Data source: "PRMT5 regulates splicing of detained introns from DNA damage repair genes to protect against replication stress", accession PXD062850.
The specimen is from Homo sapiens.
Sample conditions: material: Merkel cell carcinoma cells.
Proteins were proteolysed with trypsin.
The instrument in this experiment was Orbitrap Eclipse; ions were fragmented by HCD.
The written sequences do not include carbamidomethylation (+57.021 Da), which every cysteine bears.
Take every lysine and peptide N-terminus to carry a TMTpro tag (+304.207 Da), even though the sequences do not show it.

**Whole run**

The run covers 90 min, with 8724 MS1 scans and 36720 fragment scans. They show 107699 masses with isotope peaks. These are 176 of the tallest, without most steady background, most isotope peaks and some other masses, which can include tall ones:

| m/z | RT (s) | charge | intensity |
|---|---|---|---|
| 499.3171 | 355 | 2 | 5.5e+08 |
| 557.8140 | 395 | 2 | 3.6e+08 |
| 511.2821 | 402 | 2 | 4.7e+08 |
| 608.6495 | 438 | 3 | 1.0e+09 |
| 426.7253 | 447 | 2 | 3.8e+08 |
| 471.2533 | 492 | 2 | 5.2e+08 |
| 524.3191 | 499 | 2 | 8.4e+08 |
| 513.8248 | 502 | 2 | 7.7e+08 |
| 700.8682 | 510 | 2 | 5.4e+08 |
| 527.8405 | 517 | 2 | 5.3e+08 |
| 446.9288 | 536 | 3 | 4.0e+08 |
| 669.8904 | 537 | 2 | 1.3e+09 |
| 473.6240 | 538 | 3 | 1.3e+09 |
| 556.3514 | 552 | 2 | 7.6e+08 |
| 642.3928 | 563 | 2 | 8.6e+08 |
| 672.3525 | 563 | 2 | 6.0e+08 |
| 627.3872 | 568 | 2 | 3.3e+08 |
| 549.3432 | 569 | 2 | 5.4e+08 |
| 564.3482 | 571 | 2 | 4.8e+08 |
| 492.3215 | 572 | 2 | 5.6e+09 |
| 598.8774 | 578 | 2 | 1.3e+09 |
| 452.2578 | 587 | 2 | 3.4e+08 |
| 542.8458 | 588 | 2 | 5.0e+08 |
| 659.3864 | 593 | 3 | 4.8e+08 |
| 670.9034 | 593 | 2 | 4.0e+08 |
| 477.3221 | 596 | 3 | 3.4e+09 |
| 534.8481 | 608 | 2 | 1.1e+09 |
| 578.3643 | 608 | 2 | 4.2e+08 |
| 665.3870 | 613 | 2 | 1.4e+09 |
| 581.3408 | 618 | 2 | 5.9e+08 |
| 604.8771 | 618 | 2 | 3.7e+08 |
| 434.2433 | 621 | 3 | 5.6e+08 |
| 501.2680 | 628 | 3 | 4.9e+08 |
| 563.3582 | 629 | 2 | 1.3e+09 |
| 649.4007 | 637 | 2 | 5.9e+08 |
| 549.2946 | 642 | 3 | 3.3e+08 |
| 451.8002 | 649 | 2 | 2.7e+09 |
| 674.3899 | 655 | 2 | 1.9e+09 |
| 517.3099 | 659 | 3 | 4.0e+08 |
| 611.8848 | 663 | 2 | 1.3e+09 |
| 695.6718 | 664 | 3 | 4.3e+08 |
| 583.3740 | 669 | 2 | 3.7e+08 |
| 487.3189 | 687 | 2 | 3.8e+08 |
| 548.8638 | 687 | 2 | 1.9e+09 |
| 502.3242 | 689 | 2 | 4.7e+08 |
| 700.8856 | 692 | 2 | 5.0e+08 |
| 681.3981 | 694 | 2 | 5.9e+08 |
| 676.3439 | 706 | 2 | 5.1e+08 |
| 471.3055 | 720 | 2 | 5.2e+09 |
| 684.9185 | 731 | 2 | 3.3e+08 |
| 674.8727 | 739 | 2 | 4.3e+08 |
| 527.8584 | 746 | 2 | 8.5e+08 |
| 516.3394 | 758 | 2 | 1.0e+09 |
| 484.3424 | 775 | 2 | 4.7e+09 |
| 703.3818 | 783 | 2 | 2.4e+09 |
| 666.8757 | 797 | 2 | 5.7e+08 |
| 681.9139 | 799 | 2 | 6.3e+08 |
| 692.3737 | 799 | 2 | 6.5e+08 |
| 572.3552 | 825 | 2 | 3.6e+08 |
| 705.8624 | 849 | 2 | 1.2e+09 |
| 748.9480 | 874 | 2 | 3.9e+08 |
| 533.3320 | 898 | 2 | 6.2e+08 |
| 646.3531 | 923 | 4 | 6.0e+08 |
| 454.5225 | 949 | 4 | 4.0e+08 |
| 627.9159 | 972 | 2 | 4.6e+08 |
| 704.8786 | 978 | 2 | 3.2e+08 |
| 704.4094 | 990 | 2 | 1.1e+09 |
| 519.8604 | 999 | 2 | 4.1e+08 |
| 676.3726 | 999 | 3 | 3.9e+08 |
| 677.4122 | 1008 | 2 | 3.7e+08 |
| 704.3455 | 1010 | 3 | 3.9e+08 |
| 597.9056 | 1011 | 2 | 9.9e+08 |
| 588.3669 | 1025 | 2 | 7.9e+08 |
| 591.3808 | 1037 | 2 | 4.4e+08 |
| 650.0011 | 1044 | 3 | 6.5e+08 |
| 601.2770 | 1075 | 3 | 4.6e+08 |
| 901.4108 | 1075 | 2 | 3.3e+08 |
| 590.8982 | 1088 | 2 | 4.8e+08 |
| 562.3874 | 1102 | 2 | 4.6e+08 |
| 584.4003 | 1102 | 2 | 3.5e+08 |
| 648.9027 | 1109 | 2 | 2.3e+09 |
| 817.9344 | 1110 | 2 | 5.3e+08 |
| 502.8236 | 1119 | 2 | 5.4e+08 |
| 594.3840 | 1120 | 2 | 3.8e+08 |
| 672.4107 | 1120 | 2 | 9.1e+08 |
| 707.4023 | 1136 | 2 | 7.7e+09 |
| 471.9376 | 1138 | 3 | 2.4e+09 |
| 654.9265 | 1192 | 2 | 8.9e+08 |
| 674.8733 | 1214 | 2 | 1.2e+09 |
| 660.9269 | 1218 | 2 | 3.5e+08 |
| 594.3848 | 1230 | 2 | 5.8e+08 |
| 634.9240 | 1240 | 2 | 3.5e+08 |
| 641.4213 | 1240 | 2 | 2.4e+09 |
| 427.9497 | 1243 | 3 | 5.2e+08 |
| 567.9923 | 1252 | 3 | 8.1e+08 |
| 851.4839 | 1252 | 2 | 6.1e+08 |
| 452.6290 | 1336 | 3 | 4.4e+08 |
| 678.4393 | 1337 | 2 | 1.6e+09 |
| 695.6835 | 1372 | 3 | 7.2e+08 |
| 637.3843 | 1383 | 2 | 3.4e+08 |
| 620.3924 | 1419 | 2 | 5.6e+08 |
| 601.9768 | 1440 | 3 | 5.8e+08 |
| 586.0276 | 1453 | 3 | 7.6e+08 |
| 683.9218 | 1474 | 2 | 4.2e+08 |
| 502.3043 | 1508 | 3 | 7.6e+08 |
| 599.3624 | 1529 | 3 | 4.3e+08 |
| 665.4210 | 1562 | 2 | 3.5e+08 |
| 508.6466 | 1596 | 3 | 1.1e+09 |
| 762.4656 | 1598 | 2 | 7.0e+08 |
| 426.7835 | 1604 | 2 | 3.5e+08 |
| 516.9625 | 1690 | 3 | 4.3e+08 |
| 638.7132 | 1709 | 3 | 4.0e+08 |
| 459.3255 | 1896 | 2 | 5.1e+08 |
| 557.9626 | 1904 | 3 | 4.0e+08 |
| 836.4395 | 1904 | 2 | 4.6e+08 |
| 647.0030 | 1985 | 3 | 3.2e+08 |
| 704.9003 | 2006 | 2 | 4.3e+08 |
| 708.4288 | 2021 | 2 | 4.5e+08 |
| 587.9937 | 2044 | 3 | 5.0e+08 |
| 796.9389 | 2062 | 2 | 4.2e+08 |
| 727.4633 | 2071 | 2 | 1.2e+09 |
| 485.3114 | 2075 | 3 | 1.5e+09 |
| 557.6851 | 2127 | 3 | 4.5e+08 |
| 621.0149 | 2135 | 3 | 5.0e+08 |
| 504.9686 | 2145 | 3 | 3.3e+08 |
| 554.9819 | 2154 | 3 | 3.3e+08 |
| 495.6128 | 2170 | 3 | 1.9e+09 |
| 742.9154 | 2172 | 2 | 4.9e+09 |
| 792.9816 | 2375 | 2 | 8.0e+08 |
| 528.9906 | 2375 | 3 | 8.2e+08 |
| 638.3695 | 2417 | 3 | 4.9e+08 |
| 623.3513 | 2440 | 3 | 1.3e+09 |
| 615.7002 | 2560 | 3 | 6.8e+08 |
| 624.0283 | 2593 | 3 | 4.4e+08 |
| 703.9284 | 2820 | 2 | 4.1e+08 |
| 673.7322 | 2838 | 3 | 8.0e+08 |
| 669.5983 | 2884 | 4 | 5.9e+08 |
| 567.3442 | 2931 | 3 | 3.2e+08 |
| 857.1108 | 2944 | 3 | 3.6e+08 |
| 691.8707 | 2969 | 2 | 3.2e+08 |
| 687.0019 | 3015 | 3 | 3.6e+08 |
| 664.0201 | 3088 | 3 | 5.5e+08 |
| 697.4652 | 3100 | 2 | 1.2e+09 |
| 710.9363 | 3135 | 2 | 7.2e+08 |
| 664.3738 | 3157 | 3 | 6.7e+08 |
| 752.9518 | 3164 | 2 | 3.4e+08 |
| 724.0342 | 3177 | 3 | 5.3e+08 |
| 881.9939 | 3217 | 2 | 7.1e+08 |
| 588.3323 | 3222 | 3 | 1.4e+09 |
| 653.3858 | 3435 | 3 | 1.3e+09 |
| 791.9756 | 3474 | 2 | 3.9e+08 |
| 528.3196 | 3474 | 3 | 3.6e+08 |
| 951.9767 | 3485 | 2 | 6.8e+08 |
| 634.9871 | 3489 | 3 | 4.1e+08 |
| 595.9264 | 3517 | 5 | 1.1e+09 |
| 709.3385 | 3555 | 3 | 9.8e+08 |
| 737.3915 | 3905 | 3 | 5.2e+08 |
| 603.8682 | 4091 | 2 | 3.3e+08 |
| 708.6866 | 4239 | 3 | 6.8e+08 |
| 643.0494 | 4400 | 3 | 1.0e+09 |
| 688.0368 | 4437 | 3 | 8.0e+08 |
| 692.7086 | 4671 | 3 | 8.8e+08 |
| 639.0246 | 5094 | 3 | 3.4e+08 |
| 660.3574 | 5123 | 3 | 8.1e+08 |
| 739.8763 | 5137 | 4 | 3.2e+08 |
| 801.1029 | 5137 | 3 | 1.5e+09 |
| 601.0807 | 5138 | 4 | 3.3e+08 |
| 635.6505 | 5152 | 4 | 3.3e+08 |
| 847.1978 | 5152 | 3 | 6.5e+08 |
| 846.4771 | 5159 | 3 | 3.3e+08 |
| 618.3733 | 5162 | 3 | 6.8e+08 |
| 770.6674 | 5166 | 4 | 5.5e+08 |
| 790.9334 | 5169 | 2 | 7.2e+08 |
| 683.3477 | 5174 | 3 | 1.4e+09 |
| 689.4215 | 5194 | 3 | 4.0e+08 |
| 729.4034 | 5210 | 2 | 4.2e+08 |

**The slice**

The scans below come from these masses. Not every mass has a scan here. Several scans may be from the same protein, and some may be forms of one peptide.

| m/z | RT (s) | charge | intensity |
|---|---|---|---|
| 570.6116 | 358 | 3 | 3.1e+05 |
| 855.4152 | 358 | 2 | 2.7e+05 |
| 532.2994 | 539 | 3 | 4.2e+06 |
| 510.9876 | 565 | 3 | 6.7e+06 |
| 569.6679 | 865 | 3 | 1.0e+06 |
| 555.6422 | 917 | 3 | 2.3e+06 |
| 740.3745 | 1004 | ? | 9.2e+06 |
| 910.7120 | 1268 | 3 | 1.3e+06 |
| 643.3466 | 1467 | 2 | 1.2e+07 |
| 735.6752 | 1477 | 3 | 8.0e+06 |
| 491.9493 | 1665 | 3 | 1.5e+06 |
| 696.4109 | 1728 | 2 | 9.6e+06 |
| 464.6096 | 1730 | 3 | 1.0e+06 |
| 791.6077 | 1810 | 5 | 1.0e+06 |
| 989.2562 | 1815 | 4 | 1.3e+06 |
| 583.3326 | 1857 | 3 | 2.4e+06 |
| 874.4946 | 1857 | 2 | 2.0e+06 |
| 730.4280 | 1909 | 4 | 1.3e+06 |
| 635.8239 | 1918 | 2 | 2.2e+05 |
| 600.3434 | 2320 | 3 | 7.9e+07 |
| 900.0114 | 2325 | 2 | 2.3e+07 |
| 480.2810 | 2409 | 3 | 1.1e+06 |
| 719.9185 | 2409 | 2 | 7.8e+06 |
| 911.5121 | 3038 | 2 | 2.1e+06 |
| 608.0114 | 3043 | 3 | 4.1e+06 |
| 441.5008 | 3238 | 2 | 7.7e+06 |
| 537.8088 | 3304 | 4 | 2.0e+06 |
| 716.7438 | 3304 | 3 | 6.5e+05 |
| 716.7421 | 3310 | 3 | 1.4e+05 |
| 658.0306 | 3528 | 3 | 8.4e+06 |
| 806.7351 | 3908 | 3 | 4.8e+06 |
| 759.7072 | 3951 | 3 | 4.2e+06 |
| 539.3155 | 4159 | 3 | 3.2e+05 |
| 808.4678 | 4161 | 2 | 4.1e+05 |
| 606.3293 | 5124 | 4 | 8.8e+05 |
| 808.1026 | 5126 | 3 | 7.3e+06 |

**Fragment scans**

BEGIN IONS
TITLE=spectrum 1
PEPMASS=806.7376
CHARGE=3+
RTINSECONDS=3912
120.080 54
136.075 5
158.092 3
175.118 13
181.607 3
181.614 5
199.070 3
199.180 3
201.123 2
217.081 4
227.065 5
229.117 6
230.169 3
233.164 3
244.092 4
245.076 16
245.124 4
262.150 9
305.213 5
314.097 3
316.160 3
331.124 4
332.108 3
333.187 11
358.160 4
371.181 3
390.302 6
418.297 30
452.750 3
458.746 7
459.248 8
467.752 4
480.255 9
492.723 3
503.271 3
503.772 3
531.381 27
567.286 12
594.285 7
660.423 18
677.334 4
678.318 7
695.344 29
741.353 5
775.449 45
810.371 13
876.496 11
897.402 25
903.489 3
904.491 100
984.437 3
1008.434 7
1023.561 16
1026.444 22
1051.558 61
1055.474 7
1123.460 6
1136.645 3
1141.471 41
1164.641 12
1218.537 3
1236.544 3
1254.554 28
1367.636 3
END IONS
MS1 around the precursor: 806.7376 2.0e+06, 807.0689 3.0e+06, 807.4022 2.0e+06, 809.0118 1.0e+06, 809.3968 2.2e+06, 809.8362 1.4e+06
Plausible peptides:
1. LIEDEFIIDESDQSFASR - 0.99
Peaks accounted for: {"120.080": "immonium F", "158.092": "y1-NH3", "175.118": "y1", "199.070": "ES-H2O internal", "201.123": "ID-CO internal", "217.081": "ES internal", "227.065": "ED-H2O internal", "229.117": "ID internal", "244.092": "DQ internal", "245.076": "ED internal", "245.124": "y2-NH3", "262.150": "y2", "305.213": "cleaved tag", "314.097": "DES-H2O internal", "316.160": "y3-NH3", "331.124": "SDQ internal", "332.108": "DES internal", "333.187": "y3", "358.160": "IED internal", "390.302": "a1", "418.297": "b1", "480.255": "y4", "531.381": "b2", "567.286": "y5", "660.423": "b3", "677.334": "y6-H2O", "678.318": "y6-NH3", "695.344": "y6", "775.449": "b4", "810.371": "y7", "876.496": "a5", "897.402": "y8", "904.491": "b5", "1008.434": "y9-H2O", "1023.561": "a6", "1026.444": "y9", "1051.558": "b6", "1123.460": "y10-H2O", "1136.645": "a7", "1141.471": "y10", "1164.641": "b7", "1236.544": "y11-H2O", "1254.554": "y11", "1367.636": "y12"}

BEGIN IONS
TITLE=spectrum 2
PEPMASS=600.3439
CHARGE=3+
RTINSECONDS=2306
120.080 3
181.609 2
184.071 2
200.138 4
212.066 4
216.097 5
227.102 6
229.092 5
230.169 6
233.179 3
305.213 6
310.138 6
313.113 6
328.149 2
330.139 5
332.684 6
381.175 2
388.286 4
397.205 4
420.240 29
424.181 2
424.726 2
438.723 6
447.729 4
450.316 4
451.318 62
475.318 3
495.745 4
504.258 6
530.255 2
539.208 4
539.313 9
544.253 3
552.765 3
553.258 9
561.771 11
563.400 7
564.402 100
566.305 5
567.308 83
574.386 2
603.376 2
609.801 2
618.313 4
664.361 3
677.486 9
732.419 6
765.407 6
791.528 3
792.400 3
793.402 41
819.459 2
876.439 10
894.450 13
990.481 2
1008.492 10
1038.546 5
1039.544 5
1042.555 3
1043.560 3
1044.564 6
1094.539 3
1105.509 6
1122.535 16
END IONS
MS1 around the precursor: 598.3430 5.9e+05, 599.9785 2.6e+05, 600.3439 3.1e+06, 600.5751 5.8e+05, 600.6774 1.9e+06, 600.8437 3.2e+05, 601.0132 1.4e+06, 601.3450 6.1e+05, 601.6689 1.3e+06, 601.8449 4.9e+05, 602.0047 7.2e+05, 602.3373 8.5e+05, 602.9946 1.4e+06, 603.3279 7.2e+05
Plausible peptides:
1. DFPETNNILK - 0.99
Peaks accounted for: {"120.080": "immonium F", "216.097": "TN internal", "227.102": "PE internal", "229.092": "NN internal", "305.213": "cleaved tag", "310.138": "PET-H2O internal", "328.149": "PET internal", "330.139": "TNN internal", "420.240": "b1", "451.318": "y1", "539.313": "a2", "564.402": "y2", "567.308": "b2", "664.361": "b3", "677.486": "y3", "765.407": "a4", "791.528": "y4", "793.402": "b4", "876.439": "b5-H2O", "894.450": "b5", "990.481": "b6-H2O", "1008.492": "b6", "1094.539": "a7", "1105.509": "b7-NH3", "1122.535": "b7"}

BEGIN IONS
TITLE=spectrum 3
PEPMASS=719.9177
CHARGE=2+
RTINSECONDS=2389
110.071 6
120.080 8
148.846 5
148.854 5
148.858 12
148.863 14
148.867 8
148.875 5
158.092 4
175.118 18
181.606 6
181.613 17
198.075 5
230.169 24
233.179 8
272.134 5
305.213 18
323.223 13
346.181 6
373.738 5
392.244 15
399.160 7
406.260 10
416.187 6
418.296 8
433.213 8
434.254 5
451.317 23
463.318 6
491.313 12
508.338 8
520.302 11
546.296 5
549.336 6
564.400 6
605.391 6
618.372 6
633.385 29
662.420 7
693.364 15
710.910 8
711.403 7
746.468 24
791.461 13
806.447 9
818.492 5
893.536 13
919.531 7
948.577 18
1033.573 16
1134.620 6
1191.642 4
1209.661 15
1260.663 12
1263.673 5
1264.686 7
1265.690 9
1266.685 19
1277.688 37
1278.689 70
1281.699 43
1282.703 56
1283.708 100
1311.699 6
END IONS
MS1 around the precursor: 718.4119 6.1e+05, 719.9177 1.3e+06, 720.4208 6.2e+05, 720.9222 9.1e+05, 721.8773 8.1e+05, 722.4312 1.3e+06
Plausible peptides:
1. TNLIFLSGNR - 0.99
Peaks accounted for: {"120.080": "immonium F", "158.092": "y1-NH3", "175.118": "y1", "272.134": "y2-NH3", "305.213": "cleaved tag", "346.181": "y3", "406.260": "b1", "416.187": "y4-NH3", "433.213": "y4", "520.302": "b2", "546.296": "y5", "605.391": "a3", "633.385": "b3", "693.364": "y6", "710.910": "prec-H2O^2+", "711.403": "prec-NH3^2+", "746.468": "b4", "806.447": "y7", "893.536": "b5", "919.531": "y8", "1033.573": "y9"}

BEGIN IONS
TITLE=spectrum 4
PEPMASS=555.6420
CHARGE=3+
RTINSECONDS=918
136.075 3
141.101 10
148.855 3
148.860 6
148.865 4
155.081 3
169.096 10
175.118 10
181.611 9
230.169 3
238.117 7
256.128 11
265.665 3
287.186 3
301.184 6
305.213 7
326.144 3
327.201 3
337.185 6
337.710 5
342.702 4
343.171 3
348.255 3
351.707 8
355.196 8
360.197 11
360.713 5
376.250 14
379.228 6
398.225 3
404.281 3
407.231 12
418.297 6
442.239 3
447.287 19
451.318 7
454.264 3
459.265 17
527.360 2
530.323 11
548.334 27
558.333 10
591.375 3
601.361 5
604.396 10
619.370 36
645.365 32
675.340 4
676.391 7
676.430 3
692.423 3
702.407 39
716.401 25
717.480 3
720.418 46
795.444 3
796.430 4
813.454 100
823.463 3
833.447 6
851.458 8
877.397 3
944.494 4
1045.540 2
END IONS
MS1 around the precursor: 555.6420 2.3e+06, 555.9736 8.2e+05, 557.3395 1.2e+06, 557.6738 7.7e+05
Plausible peptides:
1. AATATMPASVVGQR isolated at M+1 - 0.90
Peaks accounted for: {"141.101": "PA-CO internal", "169.096": "PA internal", "175.118": "y1", "238.117": "PAS-H2O internal", "256.128": "PAS internal", "305.213": "cleaved tag", "343.171": "y3-NH3", "348.255": "a1", "355.196": "PASV internal", "360.197": "y3", "376.250": "b1", "398.225": "y8-H2O^2+", "407.231": "y8^2+", "442.239": "y4-NH3", "447.287": "b2", "454.264": "PASVV internal", "459.265": "y4", "530.323": "b3-H2O", "548.334": "b3", "558.333": "y5", "591.375": "a4", "601.361": "b4-H2O", "619.370": "b4", "645.365": "y6", "692.423": "a5", "702.407": "b5-H2O", "716.401": "y7", "720.418": "b5", "795.444": "y8-H2O", "796.430": "y8-NH3", "813.454": "y8", "823.463": "a6", "833.447": "b6-H2O", "851.458": "b6", "944.494": "y9", "1045.540": "y10"}

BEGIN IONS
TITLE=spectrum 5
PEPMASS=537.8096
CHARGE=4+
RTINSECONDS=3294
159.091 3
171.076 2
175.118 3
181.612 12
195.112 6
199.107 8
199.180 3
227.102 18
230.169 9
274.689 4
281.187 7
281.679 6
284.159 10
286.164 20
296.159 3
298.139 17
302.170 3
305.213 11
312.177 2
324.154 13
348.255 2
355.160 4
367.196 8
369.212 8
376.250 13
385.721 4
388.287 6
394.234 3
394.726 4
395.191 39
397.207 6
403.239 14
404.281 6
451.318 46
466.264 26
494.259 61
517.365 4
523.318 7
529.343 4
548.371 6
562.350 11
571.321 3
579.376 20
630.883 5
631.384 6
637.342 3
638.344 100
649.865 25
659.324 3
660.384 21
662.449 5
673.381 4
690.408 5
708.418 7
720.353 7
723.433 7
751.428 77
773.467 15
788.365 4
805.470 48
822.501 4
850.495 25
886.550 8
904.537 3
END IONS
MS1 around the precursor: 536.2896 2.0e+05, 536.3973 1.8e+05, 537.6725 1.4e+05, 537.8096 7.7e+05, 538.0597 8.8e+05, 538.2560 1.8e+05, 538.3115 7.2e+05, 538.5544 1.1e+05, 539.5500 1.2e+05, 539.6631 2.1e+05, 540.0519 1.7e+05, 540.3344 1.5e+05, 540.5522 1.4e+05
Plausible peptides:
1. AFDLVPPEAVPEQK - 0.99
Peaks accounted for: {"195.112": "PP internal", "199.107": "PE-CO internal", "227.102": "PE internal", "281.679": "y2-NH3^2+", "298.139": "PEA internal", "305.213": "cleaved tag", "324.154": "PPE internal", "348.255": "a1", "355.160": "PEQ internal", "376.250": "b1", "394.234": "y4-H2O^2+", "394.726": "y4-NH3^2+", "395.191": "PPEA internal", "397.207": "PEAV internal", "403.239": "y4^2+", "451.318": "y1", "494.259": "PPEAV internal", "523.318": "b2", "562.350": "y2-NH3", "579.376": "y2", "638.344": "b3", "649.865": "y9^2+", "690.408": "y3-H2O", "708.418": "y3", "723.433": "a4", "751.428": "b4", "805.470": "y4", "822.501": "a5", "850.495": "b5", "904.537": "y5"}

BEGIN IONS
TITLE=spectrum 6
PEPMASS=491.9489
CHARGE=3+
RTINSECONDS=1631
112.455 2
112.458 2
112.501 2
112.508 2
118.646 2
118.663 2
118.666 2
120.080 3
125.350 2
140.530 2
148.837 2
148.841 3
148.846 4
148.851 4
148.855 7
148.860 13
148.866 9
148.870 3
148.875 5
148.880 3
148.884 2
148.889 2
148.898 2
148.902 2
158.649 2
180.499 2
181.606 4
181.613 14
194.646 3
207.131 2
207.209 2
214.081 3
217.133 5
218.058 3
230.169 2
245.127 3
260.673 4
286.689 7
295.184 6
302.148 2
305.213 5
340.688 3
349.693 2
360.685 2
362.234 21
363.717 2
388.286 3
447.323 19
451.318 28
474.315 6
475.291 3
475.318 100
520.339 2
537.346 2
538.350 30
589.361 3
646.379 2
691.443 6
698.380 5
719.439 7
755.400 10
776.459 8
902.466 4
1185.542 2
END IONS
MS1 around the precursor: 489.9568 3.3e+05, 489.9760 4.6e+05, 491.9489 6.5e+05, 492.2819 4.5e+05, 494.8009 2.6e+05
Plausible peptides:
1. GLPFGCSK - 0.99
Peaks accounted for: {"120.080": "immonium F", "217.133": "PF-CO internal", "218.058": "GC internal", "245.127": "PF internal", "260.673": "y2-H2O^2+", "302.148": "PFG internal", "305.213": "cleaved tag", "340.688": "y3-H2O^2+", "349.693": "y3^2+", "362.234": "b1", "447.323": "a2", "451.318": "y1", "475.318": "b2", "520.339": "y2-H2O", "538.350": "y2", "691.443": "a4", "698.380": "y3", "719.439": "b4", "755.400": "y4", "776.459": "b5", "902.466": "y5"}

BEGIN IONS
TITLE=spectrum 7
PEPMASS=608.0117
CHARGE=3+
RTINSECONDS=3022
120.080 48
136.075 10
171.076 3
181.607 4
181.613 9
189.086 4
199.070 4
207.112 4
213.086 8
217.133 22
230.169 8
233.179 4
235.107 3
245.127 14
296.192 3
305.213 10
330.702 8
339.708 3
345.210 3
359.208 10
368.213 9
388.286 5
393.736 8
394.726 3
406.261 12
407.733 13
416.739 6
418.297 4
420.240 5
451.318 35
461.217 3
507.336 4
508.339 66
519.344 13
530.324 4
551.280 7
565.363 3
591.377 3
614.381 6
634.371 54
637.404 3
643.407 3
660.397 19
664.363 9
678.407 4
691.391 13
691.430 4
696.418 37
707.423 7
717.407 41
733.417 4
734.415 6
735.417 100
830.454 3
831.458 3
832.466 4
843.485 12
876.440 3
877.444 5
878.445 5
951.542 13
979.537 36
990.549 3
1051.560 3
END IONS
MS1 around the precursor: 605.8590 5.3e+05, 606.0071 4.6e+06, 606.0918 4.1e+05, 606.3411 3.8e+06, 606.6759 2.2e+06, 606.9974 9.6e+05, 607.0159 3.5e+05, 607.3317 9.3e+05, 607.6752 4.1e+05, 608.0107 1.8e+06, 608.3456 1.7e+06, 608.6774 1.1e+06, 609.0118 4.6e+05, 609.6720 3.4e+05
Plausible peptides:
1. TLDTPFFSTGK - 0.99
Peaks accounted for: {"120.080": "immonium F", "171.076": "ST-H2O internal", "189.086": "ST internal", "207.112": "FS-CO internal", "217.133": "PF-CO internal", "235.107": "FS internal", "245.127": "PF internal", "296.192": "y3-H2O^2+", "305.213": "cleaved tag", "339.708": "y4-H2O^2+", "406.261": "b1", "451.318": "y1", "508.339": "y2", "519.344": "b2", "591.377": "y3-H2O", "634.371": "b3", "678.407": "y4-H2O", "696.418": "y4", "707.423": "a4", "717.407": "b4-H2O", "735.417": "b4", "832.466": "b5", "843.485": "y5", "951.542": "a6", "979.537": "b6", "990.549": "y6"}

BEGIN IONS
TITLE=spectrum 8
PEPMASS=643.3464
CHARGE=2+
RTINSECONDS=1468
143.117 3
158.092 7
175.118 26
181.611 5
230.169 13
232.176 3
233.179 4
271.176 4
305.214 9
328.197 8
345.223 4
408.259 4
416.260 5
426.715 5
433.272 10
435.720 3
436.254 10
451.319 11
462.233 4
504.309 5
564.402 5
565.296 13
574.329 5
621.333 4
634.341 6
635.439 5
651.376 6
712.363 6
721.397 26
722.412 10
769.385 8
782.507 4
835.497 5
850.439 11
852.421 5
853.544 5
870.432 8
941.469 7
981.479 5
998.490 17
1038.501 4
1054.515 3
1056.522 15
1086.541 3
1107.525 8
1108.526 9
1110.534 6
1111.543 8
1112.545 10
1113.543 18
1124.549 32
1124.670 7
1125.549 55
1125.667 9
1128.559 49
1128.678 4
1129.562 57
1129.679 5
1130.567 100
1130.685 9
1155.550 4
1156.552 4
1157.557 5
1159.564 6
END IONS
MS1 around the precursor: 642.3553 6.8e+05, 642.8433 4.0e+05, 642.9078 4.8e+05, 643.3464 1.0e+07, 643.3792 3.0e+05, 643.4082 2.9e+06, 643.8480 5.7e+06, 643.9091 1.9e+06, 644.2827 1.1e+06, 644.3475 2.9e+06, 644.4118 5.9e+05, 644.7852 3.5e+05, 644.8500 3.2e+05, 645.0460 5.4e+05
Plausible peptides:
1. MEFGTAGLR - 0.99
Peaks accounted for: {"158.092": "y1-NH3", "175.118": "y1", "271.176": "y2-NH3", "305.214": "cleaved tag", "328.197": "y3-NH3", "345.223": "y3", "408.259": "a1", "416.260": "y4", "436.254": "b1", "565.296": "b2", "574.329": "y6", "634.341": "prec-H2O^2+", "712.363": "b3", "721.397": "y7", "769.385": "b4", "850.439": "y8", "852.421": "b5-H2O", "870.432": "b5", "941.469": "b6", "998.490": "b7"}

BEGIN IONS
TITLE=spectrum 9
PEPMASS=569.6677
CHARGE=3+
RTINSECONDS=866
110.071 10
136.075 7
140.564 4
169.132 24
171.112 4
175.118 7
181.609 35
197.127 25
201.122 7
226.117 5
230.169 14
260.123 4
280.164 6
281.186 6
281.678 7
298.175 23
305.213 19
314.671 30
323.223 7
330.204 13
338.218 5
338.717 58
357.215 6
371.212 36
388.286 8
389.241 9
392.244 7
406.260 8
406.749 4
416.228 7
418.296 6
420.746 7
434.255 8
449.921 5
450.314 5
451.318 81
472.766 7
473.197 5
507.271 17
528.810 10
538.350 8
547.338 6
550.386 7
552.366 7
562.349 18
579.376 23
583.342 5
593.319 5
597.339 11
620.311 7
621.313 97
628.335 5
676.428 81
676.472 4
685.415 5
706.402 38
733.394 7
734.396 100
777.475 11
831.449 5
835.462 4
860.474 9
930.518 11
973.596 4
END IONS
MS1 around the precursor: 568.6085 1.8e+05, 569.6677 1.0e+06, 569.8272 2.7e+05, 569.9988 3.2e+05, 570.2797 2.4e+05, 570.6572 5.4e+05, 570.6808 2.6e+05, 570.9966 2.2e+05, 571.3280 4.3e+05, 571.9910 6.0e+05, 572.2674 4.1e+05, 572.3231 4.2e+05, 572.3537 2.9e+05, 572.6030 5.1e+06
Plausible peptides:
1. SDNIPVTPQK - 0.99
Peaks accounted for: {"169.132": "PV-CO internal", "197.127": "PV internal", "201.122": "VT internal", "226.117": "PQ internal", "280.164": "PVT-H2O internal", "281.678": "y2-NH3^2+", "298.175": "PVT internal", "305.213": "cleaved tag", "330.204": "y3-NH3^2+", "338.717": "y3^2+", "389.241": "y4^2+", "392.244": "b1", "451.318": "y1", "507.271": "b2", "562.349": "y2-NH3", "579.376": "y2", "593.319": "a3", "621.313": "b3", "676.428": "y3", "706.402": "a4", "734.396": "b4", "777.475": "y4", "831.449": "b5", "930.518": "b6", "973.596": "y6"}

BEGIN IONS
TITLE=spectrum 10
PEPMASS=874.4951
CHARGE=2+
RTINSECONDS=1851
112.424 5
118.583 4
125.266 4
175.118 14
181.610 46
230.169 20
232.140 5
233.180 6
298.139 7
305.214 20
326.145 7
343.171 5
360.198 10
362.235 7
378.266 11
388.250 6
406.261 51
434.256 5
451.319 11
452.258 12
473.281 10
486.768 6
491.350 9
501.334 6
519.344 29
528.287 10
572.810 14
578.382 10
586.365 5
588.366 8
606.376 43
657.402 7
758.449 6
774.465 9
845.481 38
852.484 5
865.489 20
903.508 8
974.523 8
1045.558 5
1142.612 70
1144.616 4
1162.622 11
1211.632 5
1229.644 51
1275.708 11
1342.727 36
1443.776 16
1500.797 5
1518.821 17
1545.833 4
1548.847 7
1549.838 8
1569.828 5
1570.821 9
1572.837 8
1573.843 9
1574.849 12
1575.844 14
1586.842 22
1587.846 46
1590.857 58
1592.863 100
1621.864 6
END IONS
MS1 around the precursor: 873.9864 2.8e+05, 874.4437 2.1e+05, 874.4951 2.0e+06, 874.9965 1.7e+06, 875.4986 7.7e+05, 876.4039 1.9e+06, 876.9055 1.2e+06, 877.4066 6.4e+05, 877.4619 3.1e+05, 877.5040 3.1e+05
Plausible peptides:
1. TISPAESTALLQGR - 0.99
Peaks accounted for: {"175.118": "y1", "232.140": "y2", "298.139": "PAE internal", "305.214": "cleaved tag", "343.171": "y3-NH3", "360.198": "y3", "378.266": "a1", "406.261": "b1", "473.281": "y4", "491.350": "a2", "501.334": "b2-H2O", "519.344": "b2", "578.382": "a3", "586.365": "y5", "588.366": "b3-H2O", "606.376": "b3", "657.402": "y6", "758.449": "y7", "774.465": "b5", "845.481": "y8", "865.489": "prec-H2O^2+", "903.508": "b6", "974.523": "y9", "1045.558": "y10", "1142.612": "y11", "1144.616": "b9-H2O", "1162.622": "b9", "1211.632": "y12-H2O", "1229.644": "y12", "1275.708": "b10", "1342.727": "y13"}

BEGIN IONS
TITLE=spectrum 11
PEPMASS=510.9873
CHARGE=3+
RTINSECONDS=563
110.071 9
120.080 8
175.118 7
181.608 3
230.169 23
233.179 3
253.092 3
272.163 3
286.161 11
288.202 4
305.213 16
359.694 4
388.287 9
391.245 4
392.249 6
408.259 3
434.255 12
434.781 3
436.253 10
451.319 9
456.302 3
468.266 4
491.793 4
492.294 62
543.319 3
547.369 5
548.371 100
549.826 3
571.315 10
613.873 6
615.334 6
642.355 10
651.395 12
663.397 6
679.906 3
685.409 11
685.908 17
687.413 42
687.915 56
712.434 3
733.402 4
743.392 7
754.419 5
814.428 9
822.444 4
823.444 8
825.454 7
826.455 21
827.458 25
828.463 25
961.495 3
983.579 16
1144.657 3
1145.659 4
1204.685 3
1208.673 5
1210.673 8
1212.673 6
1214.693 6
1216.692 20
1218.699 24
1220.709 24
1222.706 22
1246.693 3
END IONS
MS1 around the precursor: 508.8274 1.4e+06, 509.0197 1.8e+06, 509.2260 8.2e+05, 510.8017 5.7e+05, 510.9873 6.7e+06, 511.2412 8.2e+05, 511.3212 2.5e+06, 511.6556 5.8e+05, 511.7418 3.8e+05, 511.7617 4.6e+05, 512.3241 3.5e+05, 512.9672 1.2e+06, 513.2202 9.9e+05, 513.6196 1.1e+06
Plausible peptides: unidentified

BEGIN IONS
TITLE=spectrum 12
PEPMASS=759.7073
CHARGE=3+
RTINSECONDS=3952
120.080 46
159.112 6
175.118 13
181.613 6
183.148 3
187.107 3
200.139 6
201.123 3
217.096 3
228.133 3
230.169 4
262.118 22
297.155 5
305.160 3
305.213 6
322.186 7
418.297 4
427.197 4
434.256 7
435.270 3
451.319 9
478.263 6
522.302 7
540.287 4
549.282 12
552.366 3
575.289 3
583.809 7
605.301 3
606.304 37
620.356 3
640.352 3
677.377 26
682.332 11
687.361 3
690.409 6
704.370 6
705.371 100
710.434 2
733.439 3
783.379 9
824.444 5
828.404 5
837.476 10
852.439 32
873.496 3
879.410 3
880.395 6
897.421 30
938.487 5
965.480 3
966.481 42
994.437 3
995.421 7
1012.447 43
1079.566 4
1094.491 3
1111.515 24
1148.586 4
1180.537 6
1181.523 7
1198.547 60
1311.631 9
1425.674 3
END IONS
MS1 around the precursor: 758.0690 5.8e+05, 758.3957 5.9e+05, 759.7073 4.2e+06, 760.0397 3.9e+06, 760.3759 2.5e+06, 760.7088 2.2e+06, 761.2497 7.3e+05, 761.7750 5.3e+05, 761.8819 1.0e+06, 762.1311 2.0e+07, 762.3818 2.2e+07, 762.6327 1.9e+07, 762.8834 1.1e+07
Plausible peptides:
1. EDGVFNISVDNTCSLFR - 0.99
Peaks accounted for: {"120.080": "immonium F", "159.112": "SV-CO internal", "175.118": "y1", "187.107": "SV internal", "200.139": "NI-CO internal", "201.123": "IS internal", "228.133": "NI internal", "262.118": "FN internal", "305.160": "y2-NH3", "305.213": "cleaved tag", "322.186": "y2", "434.256": "b1", "435.270": "y3", "522.302": "y4", "549.282": "b2", "606.304": "b3", "677.377": "a4", "682.332": "y5", "687.361": "b4-H2O", "705.371": "b4", "783.379": "y6", "824.444": "a5", "852.439": "b5", "879.410": "y7-H2O", "880.395": "y7-NH3", "897.421": "y7", "938.487": "a6", "966.481": "b6", "994.437": "y8-H2O", "995.421": "y8-NH3", "1012.447": "y8", "1079.566": "b7", "1094.491": "y9-NH3", "1111.515": "y9", "1148.586": "b8-H2O", "1180.537": "y10-H2O", "1181.523": "y10-NH3", "1198.547": "y10", "1311.631": "y11", "1425.674": "y12"}

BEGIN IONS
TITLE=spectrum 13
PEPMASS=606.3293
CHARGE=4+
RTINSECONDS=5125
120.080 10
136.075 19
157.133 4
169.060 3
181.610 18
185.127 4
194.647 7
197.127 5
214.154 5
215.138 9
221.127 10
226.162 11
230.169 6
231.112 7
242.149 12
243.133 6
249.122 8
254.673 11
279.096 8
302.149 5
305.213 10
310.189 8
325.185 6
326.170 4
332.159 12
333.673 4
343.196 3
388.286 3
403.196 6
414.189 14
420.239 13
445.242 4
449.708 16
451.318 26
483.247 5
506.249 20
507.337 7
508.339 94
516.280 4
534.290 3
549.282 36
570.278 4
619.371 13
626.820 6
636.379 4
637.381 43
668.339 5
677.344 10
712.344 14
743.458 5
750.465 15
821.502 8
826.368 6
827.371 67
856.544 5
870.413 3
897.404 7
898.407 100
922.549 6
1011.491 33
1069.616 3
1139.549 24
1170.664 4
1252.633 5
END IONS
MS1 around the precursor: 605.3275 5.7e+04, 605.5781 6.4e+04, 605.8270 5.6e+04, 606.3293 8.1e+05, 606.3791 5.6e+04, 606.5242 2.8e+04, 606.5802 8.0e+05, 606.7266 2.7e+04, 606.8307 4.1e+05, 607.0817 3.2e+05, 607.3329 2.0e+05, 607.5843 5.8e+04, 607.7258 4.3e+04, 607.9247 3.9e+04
Plausible peptides:
1. DEYDALQITFTALEGK - 0.99
Peaks accounted for: {"120.080": "immonium F", "136.075": "immonium Y", "157.133": "AL-CO internal", "185.127": "AL internal", "197.127": "IT-H2O internal", "214.154": "LQ-CO internal", "215.138": "IT internal", "221.127": "TF-CO internal", "226.162": "y1^2+", "231.112": "TF-H2O internal", "242.149": "LQ internal", "243.133": "LE internal", "249.122": "TF internal", "254.673": "y2^2+", "279.096": "YD internal", "305.213": "cleaved tag", "310.189": "y3-H2O^2+", "325.185": "QIT-H2O internal", "343.196": "QIT internal", "420.239": "b1", "451.318": "y1", "508.339": "y2", "549.282": "b2", "619.371": "y3-H2O", "637.381": "y3", "712.344": "b3", "750.465": "y4", "821.502": "y5", "827.371": "b4", "870.413": "a5", "898.407": "b5", "922.549": "y6", "1011.491": "b6", "1069.616": "y7", "1139.549": "b7", "1170.664": "y8", "1252.633": "b8"}

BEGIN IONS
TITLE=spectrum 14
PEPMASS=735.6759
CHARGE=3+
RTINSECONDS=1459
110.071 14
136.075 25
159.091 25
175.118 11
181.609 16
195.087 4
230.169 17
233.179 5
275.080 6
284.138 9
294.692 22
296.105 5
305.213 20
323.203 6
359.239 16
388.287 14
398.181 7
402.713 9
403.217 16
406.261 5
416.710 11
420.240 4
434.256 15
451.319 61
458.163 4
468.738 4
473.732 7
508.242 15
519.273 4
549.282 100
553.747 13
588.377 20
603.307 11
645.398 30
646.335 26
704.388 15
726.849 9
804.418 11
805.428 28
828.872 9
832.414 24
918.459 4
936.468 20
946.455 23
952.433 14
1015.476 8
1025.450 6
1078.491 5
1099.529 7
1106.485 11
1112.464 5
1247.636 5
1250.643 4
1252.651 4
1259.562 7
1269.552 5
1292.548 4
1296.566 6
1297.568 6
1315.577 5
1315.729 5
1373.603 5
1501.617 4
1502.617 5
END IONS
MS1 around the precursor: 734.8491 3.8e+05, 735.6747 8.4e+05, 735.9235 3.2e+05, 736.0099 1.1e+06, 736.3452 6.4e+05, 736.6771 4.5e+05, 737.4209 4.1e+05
Plausible peptides:
1. EDPWNCYMCGHK - 0.99
Peaks accounted for: {"110.071": "immonium H", "136.075": "immonium Y", "159.091": "immonium W", "195.087": "GH internal", "275.080": "NC internal", "284.138": "PW internal", "294.692": "y2^2+", "305.213": "cleaved tag", "323.203": "y3^2+", "398.181": "PWN internal", "403.217": "y4^2+", "406.261": "a1", "434.256": "b1", "451.319": "y1", "468.738": "y5^2+", "549.282": "b2", "588.377": "y2", "645.398": "y3", "646.335": "b3", "804.418": "a4", "805.428": "y4", "828.872": "y10^2+", "832.414": "b4", "918.459": "a5", "936.468": "y5", "946.455": "b5", "1078.491": "a6", "1099.529": "y6", "1106.485": "b6", "1259.562": "y7", "1269.552": "b7", "1373.603": "y8"}

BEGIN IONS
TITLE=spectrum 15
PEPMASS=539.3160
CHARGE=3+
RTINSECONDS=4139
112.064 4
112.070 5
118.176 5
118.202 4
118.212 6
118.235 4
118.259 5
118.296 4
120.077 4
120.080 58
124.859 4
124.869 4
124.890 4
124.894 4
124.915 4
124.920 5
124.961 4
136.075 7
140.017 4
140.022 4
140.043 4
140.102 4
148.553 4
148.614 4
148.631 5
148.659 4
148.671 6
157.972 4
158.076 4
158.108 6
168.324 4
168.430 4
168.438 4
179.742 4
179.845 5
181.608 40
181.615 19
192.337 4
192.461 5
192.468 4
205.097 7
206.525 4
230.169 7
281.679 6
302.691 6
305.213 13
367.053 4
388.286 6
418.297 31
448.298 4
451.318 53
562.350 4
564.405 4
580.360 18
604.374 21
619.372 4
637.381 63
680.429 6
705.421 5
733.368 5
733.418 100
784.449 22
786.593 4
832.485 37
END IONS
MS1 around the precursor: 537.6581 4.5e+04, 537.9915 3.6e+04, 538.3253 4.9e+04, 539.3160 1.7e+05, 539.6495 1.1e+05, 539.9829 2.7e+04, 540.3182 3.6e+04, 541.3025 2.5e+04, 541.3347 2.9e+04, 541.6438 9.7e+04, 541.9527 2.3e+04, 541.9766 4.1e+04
Plausible peptides:
1. LWEVFGEK - 0.99
Peaks accounted for: {"120.080": "immonium F", "205.097": "FG internal", "281.679": "y2-H2O^2+", "305.213": "cleaved tag", "418.297": "b1", "451.318": "y1", "562.350": "y2-H2O", "580.360": "y2", "604.374": "b2", "619.372": "y3-H2O", "637.381": "y3", "705.421": "a3", "733.418": "b3", "784.449": "y4", "832.485": "b4"}

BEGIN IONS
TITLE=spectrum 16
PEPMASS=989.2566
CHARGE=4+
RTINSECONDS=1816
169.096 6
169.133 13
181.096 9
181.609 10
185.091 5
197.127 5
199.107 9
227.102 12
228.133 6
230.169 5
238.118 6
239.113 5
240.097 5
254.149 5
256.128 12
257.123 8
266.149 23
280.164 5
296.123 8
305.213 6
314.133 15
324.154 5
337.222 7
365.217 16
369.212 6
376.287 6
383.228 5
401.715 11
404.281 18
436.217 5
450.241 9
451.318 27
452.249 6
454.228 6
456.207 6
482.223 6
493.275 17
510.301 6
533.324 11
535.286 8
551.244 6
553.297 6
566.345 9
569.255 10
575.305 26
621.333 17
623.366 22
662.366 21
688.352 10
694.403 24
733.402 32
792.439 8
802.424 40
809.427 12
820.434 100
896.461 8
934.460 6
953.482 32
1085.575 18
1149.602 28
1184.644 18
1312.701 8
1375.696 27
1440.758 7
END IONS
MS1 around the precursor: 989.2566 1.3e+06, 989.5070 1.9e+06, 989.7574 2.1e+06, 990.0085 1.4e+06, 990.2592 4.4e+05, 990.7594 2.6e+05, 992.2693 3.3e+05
Plausible peptides:
1. VEEASPPAVQQPTDPASPTVATTPEPVGSDAGDK - 0.99
Peaks accounted for: {"169.096": "PA internal", "169.133": "PV-CO internal", "181.096": "PT-H2O internal", "185.091": "SP internal", "197.127": "PV internal", "199.107": "PT internal", "227.102": "PE internal", "228.133": "VQ internal", "238.118": "ASP-H2O internal", "254.149": "PVG internal", "256.128": "ASP internal", "257.123": "QQ internal", "266.149": "PPA internal", "296.123": "PTD-H2O internal", "305.213": "cleaved tag", "314.133": "PTD internal", "324.154": "PEP internal", "365.217": "PPAV internal", "369.212": "PTVA internal", "376.287": "a1", "404.281": "b1", "451.318": "y1", "454.228": "PASPT internal", "456.207": "PVGSD internal", "482.223": "PTDPA internal", "493.275": "PPAVQ internal", "533.324": "b2", "553.297": "PASPTV internal", "566.345": "y2", "569.255": "PTDPAS internal", "575.305": "y9^2+", "621.333": "PPAVQQ internal", "623.366": "y3", "662.366": "b3", "688.352": "y11^2+", "694.403": "y4", "733.402": "b4", "792.439": "a5", "802.424": "b5-H2O", "809.427": "y5", "820.434": "b5", "896.461": "y6", "953.482": "y7", "1085.575": "b8", "1149.602": "y9", "1184.644": "b9", "1312.701": "b10", "1375.696": "y11", "1440.758": "b11"}

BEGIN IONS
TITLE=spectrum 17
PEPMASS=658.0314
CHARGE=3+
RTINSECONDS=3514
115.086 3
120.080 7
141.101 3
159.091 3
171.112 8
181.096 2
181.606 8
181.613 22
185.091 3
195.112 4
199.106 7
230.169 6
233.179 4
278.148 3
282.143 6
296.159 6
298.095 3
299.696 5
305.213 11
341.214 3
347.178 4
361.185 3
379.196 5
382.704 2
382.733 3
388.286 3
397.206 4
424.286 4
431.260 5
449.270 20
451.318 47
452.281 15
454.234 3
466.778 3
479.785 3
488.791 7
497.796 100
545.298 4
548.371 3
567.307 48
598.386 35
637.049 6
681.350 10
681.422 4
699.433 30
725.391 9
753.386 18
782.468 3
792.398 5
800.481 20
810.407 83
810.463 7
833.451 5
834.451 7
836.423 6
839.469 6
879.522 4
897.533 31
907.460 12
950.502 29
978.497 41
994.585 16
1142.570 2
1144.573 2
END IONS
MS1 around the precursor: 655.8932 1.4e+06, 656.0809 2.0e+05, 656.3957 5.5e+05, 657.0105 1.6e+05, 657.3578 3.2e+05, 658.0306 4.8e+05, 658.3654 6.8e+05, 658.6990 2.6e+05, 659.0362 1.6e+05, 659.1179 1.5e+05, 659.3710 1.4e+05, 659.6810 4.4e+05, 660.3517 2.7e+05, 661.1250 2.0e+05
Plausible peptides:
1. FDWGPAPPTTFK - 0.99
Peaks accounted for: {"120.080": "immonium F", "159.091": "immonium W", "171.112": "PT-CO internal", "181.096": "PT-H2O internal", "195.112": "PP internal", "199.106": "PT internal", "278.148": "PPT-H2O internal", "296.159": "PPT internal", "299.696": "y2^2+", "305.213": "cleaved tag", "341.214": "y3-H2O^2+", "397.206": "PPTT internal", "424.286": "a1", "449.270": "y5^2+", "451.318": "y1", "452.281": "b1", "488.791": "y6-H2O^2+", "497.796": "y6^2+", "567.307": "b2", "598.386": "y2", "681.422": "y3-H2O", "699.433": "y3", "725.391": "a3", "753.386": "b3", "782.468": "y4-H2O", "792.398": "b4-H2O", "800.481": "y4", "810.407": "b4", "879.522": "y5-H2O", "897.533": "y5", "907.460": "b5", "950.502": "a6", "978.497": "b6", "994.585": "y6"}

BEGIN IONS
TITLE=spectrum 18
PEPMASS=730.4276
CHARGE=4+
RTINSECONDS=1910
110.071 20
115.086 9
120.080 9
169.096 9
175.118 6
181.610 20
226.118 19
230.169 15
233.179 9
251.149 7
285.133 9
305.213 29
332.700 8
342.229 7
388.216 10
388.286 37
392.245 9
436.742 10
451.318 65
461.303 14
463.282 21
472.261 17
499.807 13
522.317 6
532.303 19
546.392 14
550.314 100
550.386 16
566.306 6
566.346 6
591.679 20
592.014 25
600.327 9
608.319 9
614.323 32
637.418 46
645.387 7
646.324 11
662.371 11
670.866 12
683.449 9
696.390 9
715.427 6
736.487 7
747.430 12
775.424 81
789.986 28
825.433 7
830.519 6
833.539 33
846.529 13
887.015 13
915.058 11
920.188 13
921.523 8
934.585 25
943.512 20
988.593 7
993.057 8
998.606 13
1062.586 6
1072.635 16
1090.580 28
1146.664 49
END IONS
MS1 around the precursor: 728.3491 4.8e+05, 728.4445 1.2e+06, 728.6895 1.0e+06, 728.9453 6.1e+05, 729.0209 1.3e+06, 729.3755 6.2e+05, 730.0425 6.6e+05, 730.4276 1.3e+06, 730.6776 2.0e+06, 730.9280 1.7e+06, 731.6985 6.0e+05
Plausible peptides:
1. SASPQPAFHLKPDTPVSVK - 0.99
Peaks accounted for: {"110.071": "immonium H", "120.080": "immonium F", "169.096": "PA internal", "226.118": "PQ internal", "251.149": "HL internal", "285.133": "FH internal", "305.213": "cleaved tag", "392.245": "b1", "451.318": "y1", "463.282": "b2", "522.317": "a3", "532.303": "b3-H2O", "546.392": "LK internal", "550.314": "b3", "550.386": "y2", "566.306": "PAFHL internal", "591.679": "b11^3+", "592.014": "b11^3+ isotope", "614.323": "b9^2+", "637.418": "y3", "645.387": "KPD internal", "662.371": "b13^3+", "670.866": "b10^2+", "683.449": "HLK internal", "715.427": "y14^3+", "736.487": "y4", "747.430": "a5", "775.424": "b5", "789.986": "y9^2+", "830.519": "FHLK internal", "833.539": "y5", "846.529": "y10^2+", "887.015": "b11^2+", "915.058": "y11^2+", "934.585": "y6", "943.512": "b7", "988.593": "y12^2+", "993.057": "b13^2+", "998.606": "PAFHLK internal", "1062.586": "a8", "1072.635": "y14^2+", "1090.580": "b8", "1146.664": "y8"}

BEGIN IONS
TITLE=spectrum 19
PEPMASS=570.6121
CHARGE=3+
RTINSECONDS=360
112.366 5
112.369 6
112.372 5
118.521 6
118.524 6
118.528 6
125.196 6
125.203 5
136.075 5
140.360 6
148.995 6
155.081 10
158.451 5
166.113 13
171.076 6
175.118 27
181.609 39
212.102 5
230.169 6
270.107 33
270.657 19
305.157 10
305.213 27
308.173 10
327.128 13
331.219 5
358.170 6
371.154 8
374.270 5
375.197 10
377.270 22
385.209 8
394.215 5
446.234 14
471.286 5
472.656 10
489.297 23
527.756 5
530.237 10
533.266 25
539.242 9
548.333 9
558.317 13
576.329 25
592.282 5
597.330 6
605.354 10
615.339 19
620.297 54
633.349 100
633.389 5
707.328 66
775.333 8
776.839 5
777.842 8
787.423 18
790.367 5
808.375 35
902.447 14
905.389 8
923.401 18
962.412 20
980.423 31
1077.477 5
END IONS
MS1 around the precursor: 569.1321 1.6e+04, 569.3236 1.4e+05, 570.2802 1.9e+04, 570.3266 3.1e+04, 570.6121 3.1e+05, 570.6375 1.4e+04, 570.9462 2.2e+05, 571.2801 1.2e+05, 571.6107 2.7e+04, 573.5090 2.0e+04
Plausible peptides:
1. PSSGPGDTSSSAAER - 0.99
Peaks accounted for: {"155.081": "GP internal", "175.118": "y1", "212.102": "GPG internal", "270.107": "PGD internal", "305.213": "cleaved tag", "327.128": "GPGD internal", "358.170": "y3-NH3", "371.154": "PGDT internal", "374.270": "a1", "375.197": "y3", "446.234": "y4", "471.286": "b2-H2O", "489.297": "b2", "530.237": "y11-H2O^2+", "533.266": "y5", "539.242": "y11^2+", "548.333": "a3", "558.317": "b3-H2O", "576.329": "b3", "605.354": "a4", "615.339": "b4-H2O", "620.297": "y6", "633.349": "b4", "707.328": "y7", "787.423": "b6", "790.367": "y8-H2O", "808.375": "y8", "902.447": "b7", "905.389": "y9-H2O", "923.401": "y9", "962.412": "y10-H2O", "980.423": "y10", "1077.477": "y11"}

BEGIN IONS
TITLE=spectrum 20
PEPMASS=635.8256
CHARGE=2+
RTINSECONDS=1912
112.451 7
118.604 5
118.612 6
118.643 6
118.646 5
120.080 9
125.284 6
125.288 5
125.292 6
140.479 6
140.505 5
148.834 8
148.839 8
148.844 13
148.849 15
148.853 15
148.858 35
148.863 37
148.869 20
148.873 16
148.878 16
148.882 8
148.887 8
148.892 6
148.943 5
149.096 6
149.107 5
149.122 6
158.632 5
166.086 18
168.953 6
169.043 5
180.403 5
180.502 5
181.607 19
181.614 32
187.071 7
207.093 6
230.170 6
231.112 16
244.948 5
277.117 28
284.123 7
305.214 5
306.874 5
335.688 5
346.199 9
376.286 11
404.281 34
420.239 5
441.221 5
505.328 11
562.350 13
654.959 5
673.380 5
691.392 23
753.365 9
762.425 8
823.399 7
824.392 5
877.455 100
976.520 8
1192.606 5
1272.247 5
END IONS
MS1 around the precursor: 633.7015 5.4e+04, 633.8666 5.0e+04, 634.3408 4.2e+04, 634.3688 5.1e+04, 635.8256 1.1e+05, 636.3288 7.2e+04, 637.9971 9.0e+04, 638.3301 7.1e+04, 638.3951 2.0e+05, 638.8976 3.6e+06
Plausible peptides:
1. VTGEADVEF - 0.99
Peaks accounted for: {"120.080": "immonium F", "166.086": "y1", "277.117": "y2-H2O", "305.214": "cleaved tag", "376.286": "a1", "404.281": "b1", "505.328": "b2", "562.350": "b3", "673.380": "b4-H2O", "691.392": "b4", "762.425": "b5", "877.455": "b6", "976.520": "b7"}

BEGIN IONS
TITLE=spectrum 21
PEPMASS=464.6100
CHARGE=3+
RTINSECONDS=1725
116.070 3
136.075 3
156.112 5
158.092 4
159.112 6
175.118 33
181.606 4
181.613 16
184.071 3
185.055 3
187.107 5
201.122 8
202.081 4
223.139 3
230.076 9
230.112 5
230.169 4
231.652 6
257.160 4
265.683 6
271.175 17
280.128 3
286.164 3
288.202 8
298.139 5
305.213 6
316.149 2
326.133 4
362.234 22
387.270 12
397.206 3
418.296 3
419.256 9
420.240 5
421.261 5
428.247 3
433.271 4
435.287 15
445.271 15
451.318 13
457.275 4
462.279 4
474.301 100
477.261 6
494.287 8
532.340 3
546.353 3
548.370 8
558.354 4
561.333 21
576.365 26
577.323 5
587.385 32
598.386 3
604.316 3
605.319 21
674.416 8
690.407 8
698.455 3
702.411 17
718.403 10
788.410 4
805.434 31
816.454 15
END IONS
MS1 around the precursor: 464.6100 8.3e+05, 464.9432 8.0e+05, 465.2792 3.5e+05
Plausible peptides:
1. GTINDISVLR - 0.99
Peaks accounted for: {"158.092": "y1-NH3", "159.112": "SV-CO internal", "175.118": "y1", "187.107": "SV internal", "201.122": "IS internal", "202.081": "ND-CO internal", "230.076": "ND internal", "271.175": "y2-NH3", "288.202": "y2", "298.139": "DIS-H2O internal", "305.213": "cleaved tag", "316.149": "DIS internal", "362.234": "b1", "387.270": "y3", "435.287": "a2", "445.271": "b2-H2O", "457.275": "y4-NH3", "474.301": "y4", "548.370": "a3", "558.354": "b3-H2O", "576.365": "b3", "587.385": "y5", "690.407": "b4", "702.411": "y6", "788.410": "b5-NH3", "805.434": "b5", "816.454": "y7"}

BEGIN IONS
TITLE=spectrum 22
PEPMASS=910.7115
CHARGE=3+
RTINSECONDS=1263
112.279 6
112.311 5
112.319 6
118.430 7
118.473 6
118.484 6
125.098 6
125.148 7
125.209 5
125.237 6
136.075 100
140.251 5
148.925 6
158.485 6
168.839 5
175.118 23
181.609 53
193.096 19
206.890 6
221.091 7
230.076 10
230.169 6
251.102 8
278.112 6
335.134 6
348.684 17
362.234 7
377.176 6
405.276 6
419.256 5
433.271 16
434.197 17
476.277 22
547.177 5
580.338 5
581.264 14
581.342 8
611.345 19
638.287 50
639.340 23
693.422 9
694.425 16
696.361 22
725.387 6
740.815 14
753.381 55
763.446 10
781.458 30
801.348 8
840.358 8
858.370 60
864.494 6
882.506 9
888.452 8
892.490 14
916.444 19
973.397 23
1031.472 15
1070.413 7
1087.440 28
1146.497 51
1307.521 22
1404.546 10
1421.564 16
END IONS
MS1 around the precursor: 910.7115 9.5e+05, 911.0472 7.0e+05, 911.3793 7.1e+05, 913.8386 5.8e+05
Plausible peptides:
1. GGGYGGYDDYNGYNDGYGFGSDR - 0.99
Peaks accounted for: {"136.075": "immonium Y", "175.118": "y1", "193.096": "GY-CO internal", "221.091": "GY internal", "230.076": "ND internal", "278.112": "YN internal", "335.134": "YNG internal", "362.234": "b1", "377.176": "y3", "419.256": "b2", "434.197": "y4", "476.277": "b3", "581.264": "y5", "611.345": "a4", "638.287": "y6", "639.340": "b4", "696.361": "b5", "725.387": "a6", "753.381": "b6", "801.348": "y7", "840.358": "y8-H2O", "858.370": "y8", "888.452": "a7", "916.444": "b7", "973.397": "y9", "1031.472": "b8", "1070.413": "y10-NH3", "1087.440": "y10", "1146.497": "b9", "1307.521": "y12", "1404.546": "y13-NH3", "1421.564": "y13"}

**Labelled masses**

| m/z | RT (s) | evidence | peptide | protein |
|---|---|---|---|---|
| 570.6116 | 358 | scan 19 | PSSGPGDTSSSAAER | DNMT3A |
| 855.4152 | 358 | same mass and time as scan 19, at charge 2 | PSSGPGDTSSSAAER | DNMT3A |
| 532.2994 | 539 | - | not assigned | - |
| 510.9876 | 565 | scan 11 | not assigned | - |
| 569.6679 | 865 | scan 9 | SDNIPVTPQK | PCDH9 |
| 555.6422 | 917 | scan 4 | AATATMPASVVGQR isolated at M+1 | - |
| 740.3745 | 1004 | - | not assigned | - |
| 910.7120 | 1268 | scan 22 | GGGYGGYDDYNGYNDGYGFGSDR | HNRNPH1 |
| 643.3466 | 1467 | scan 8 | MEFGTAGLR | PGM2 |
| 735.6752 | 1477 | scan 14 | EDPWNCYMCGHK | DNMT3A |
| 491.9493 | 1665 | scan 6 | GLPFGCSK | HNRNPH1 (or a close relative) |
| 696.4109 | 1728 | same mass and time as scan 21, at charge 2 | GTINDISVLR | AARSD1 |
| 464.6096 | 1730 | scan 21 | GTINDISVLR | AARSD1 |
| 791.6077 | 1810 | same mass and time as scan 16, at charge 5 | VEEASPPAVQQPTDPASPTVATTPEPVGSDAGDK | DNMT3A |
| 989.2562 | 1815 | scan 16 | VEEASPPAVQQPTDPASPTVATTPEPVGSDAGDK | DNMT3A |
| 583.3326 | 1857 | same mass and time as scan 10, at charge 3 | TISPAESTALLQGR | CENPC |
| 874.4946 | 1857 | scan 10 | TISPAESTALLQGR | CENPC |
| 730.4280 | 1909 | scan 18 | SASPQPAFHLKPDTPVSVK | PCDH9 |
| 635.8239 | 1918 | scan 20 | VTGEADVEF | HNRNPH1 (or a close relative) |
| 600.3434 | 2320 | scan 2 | DFPETNNILK | GMPS |
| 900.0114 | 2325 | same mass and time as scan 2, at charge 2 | DFPETNNILK | GMPS |
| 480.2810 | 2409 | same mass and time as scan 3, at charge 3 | TNLIFLSGNR | AARSD1 |
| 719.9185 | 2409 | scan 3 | TNLIFLSGNR | AARSD1 |
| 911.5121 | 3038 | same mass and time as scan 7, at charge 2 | TLDTPFFSTGK | CENPC |
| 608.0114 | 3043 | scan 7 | TLDTPFFSTGK | CENPC |
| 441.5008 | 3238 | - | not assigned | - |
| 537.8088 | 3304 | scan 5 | AFDLVPPEAVPEQK | PGM2 |
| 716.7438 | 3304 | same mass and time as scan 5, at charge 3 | AFDLVPPEAVPEQK | PGM2 |
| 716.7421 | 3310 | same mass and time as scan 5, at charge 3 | AFDLVPPEAVPEQK | PGM2 |
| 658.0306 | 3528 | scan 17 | FDWGPAPPTTFK | PCDH9 |
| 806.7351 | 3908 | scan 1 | LIEDEFIIDESDQSFASR | CENPC |
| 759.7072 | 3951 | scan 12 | EDGVFNISVDNTCSLFR | GMPS |
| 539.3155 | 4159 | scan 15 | LWEVFGEK | ATG16L1 |
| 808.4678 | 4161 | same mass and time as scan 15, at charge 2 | LWEVFGEK | ATG16L1 |
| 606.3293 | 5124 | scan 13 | DEYDALQITFTALEGK | ATG16L1 |
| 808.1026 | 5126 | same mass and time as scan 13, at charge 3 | DEYDALQITFTALEGK | ATG16L1 |

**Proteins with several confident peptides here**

- Scans 1, 7 and 10: 3 peptides of Centromere protein C (CENPC, Q03188). These scans cover residues 298-315, 331-344 and 861-871 of its 943 residues.
- Scans 2 and 12: 2 peptides of GMP synthase [glutamine-hydrolyzing] (GMPS, P49915). These scans cover residues 125-141 and 458-467 of its 693 residues.
- Scans 3 and 21: 2 peptides of Alanyl-tRNA editing protein Aarsd1 (AARSD1, Q9BTE6). These scans cover residues 62-71 and 236-245 of its 412 residues.
- Scans 5 and 8: 2 peptides of Phosphopentomutase (PGM2, Q96G03). These scans cover residues 55-63 and 269-282 of its 612 residues.
- Scans 6, 20 and 22: 3 peptides of Heterogeneous nuclear ribonucleoprotein H (HNRNPH1, P31943). These scans cover residues 117-124, 237-259 and 327-335 of its 449 residues. 2 of the peptides could also come from a close relative.
- Scans 9, 17 and 18: 3 peptides of Protocadherin-9 (PCDH9, Q9HC56). These scans cover residues 918-929, 941-959 and 1019-1028 of its 1237 residues.
- Scans 13 and 15: 2 peptides of Autophagy-related protein 16-1 (ATG16L1, Q676U5). These scans cover residues 164-179 and 348-355 of its 607 residues.
- Scans 14, 16 and 19: 3 peptides of DNA (cytosine-5)-methyltransferase 3A (DNMT3A, Q9Y6K1). These scans cover residues 5-19, 239-272 and 578-589 of its 912 residues.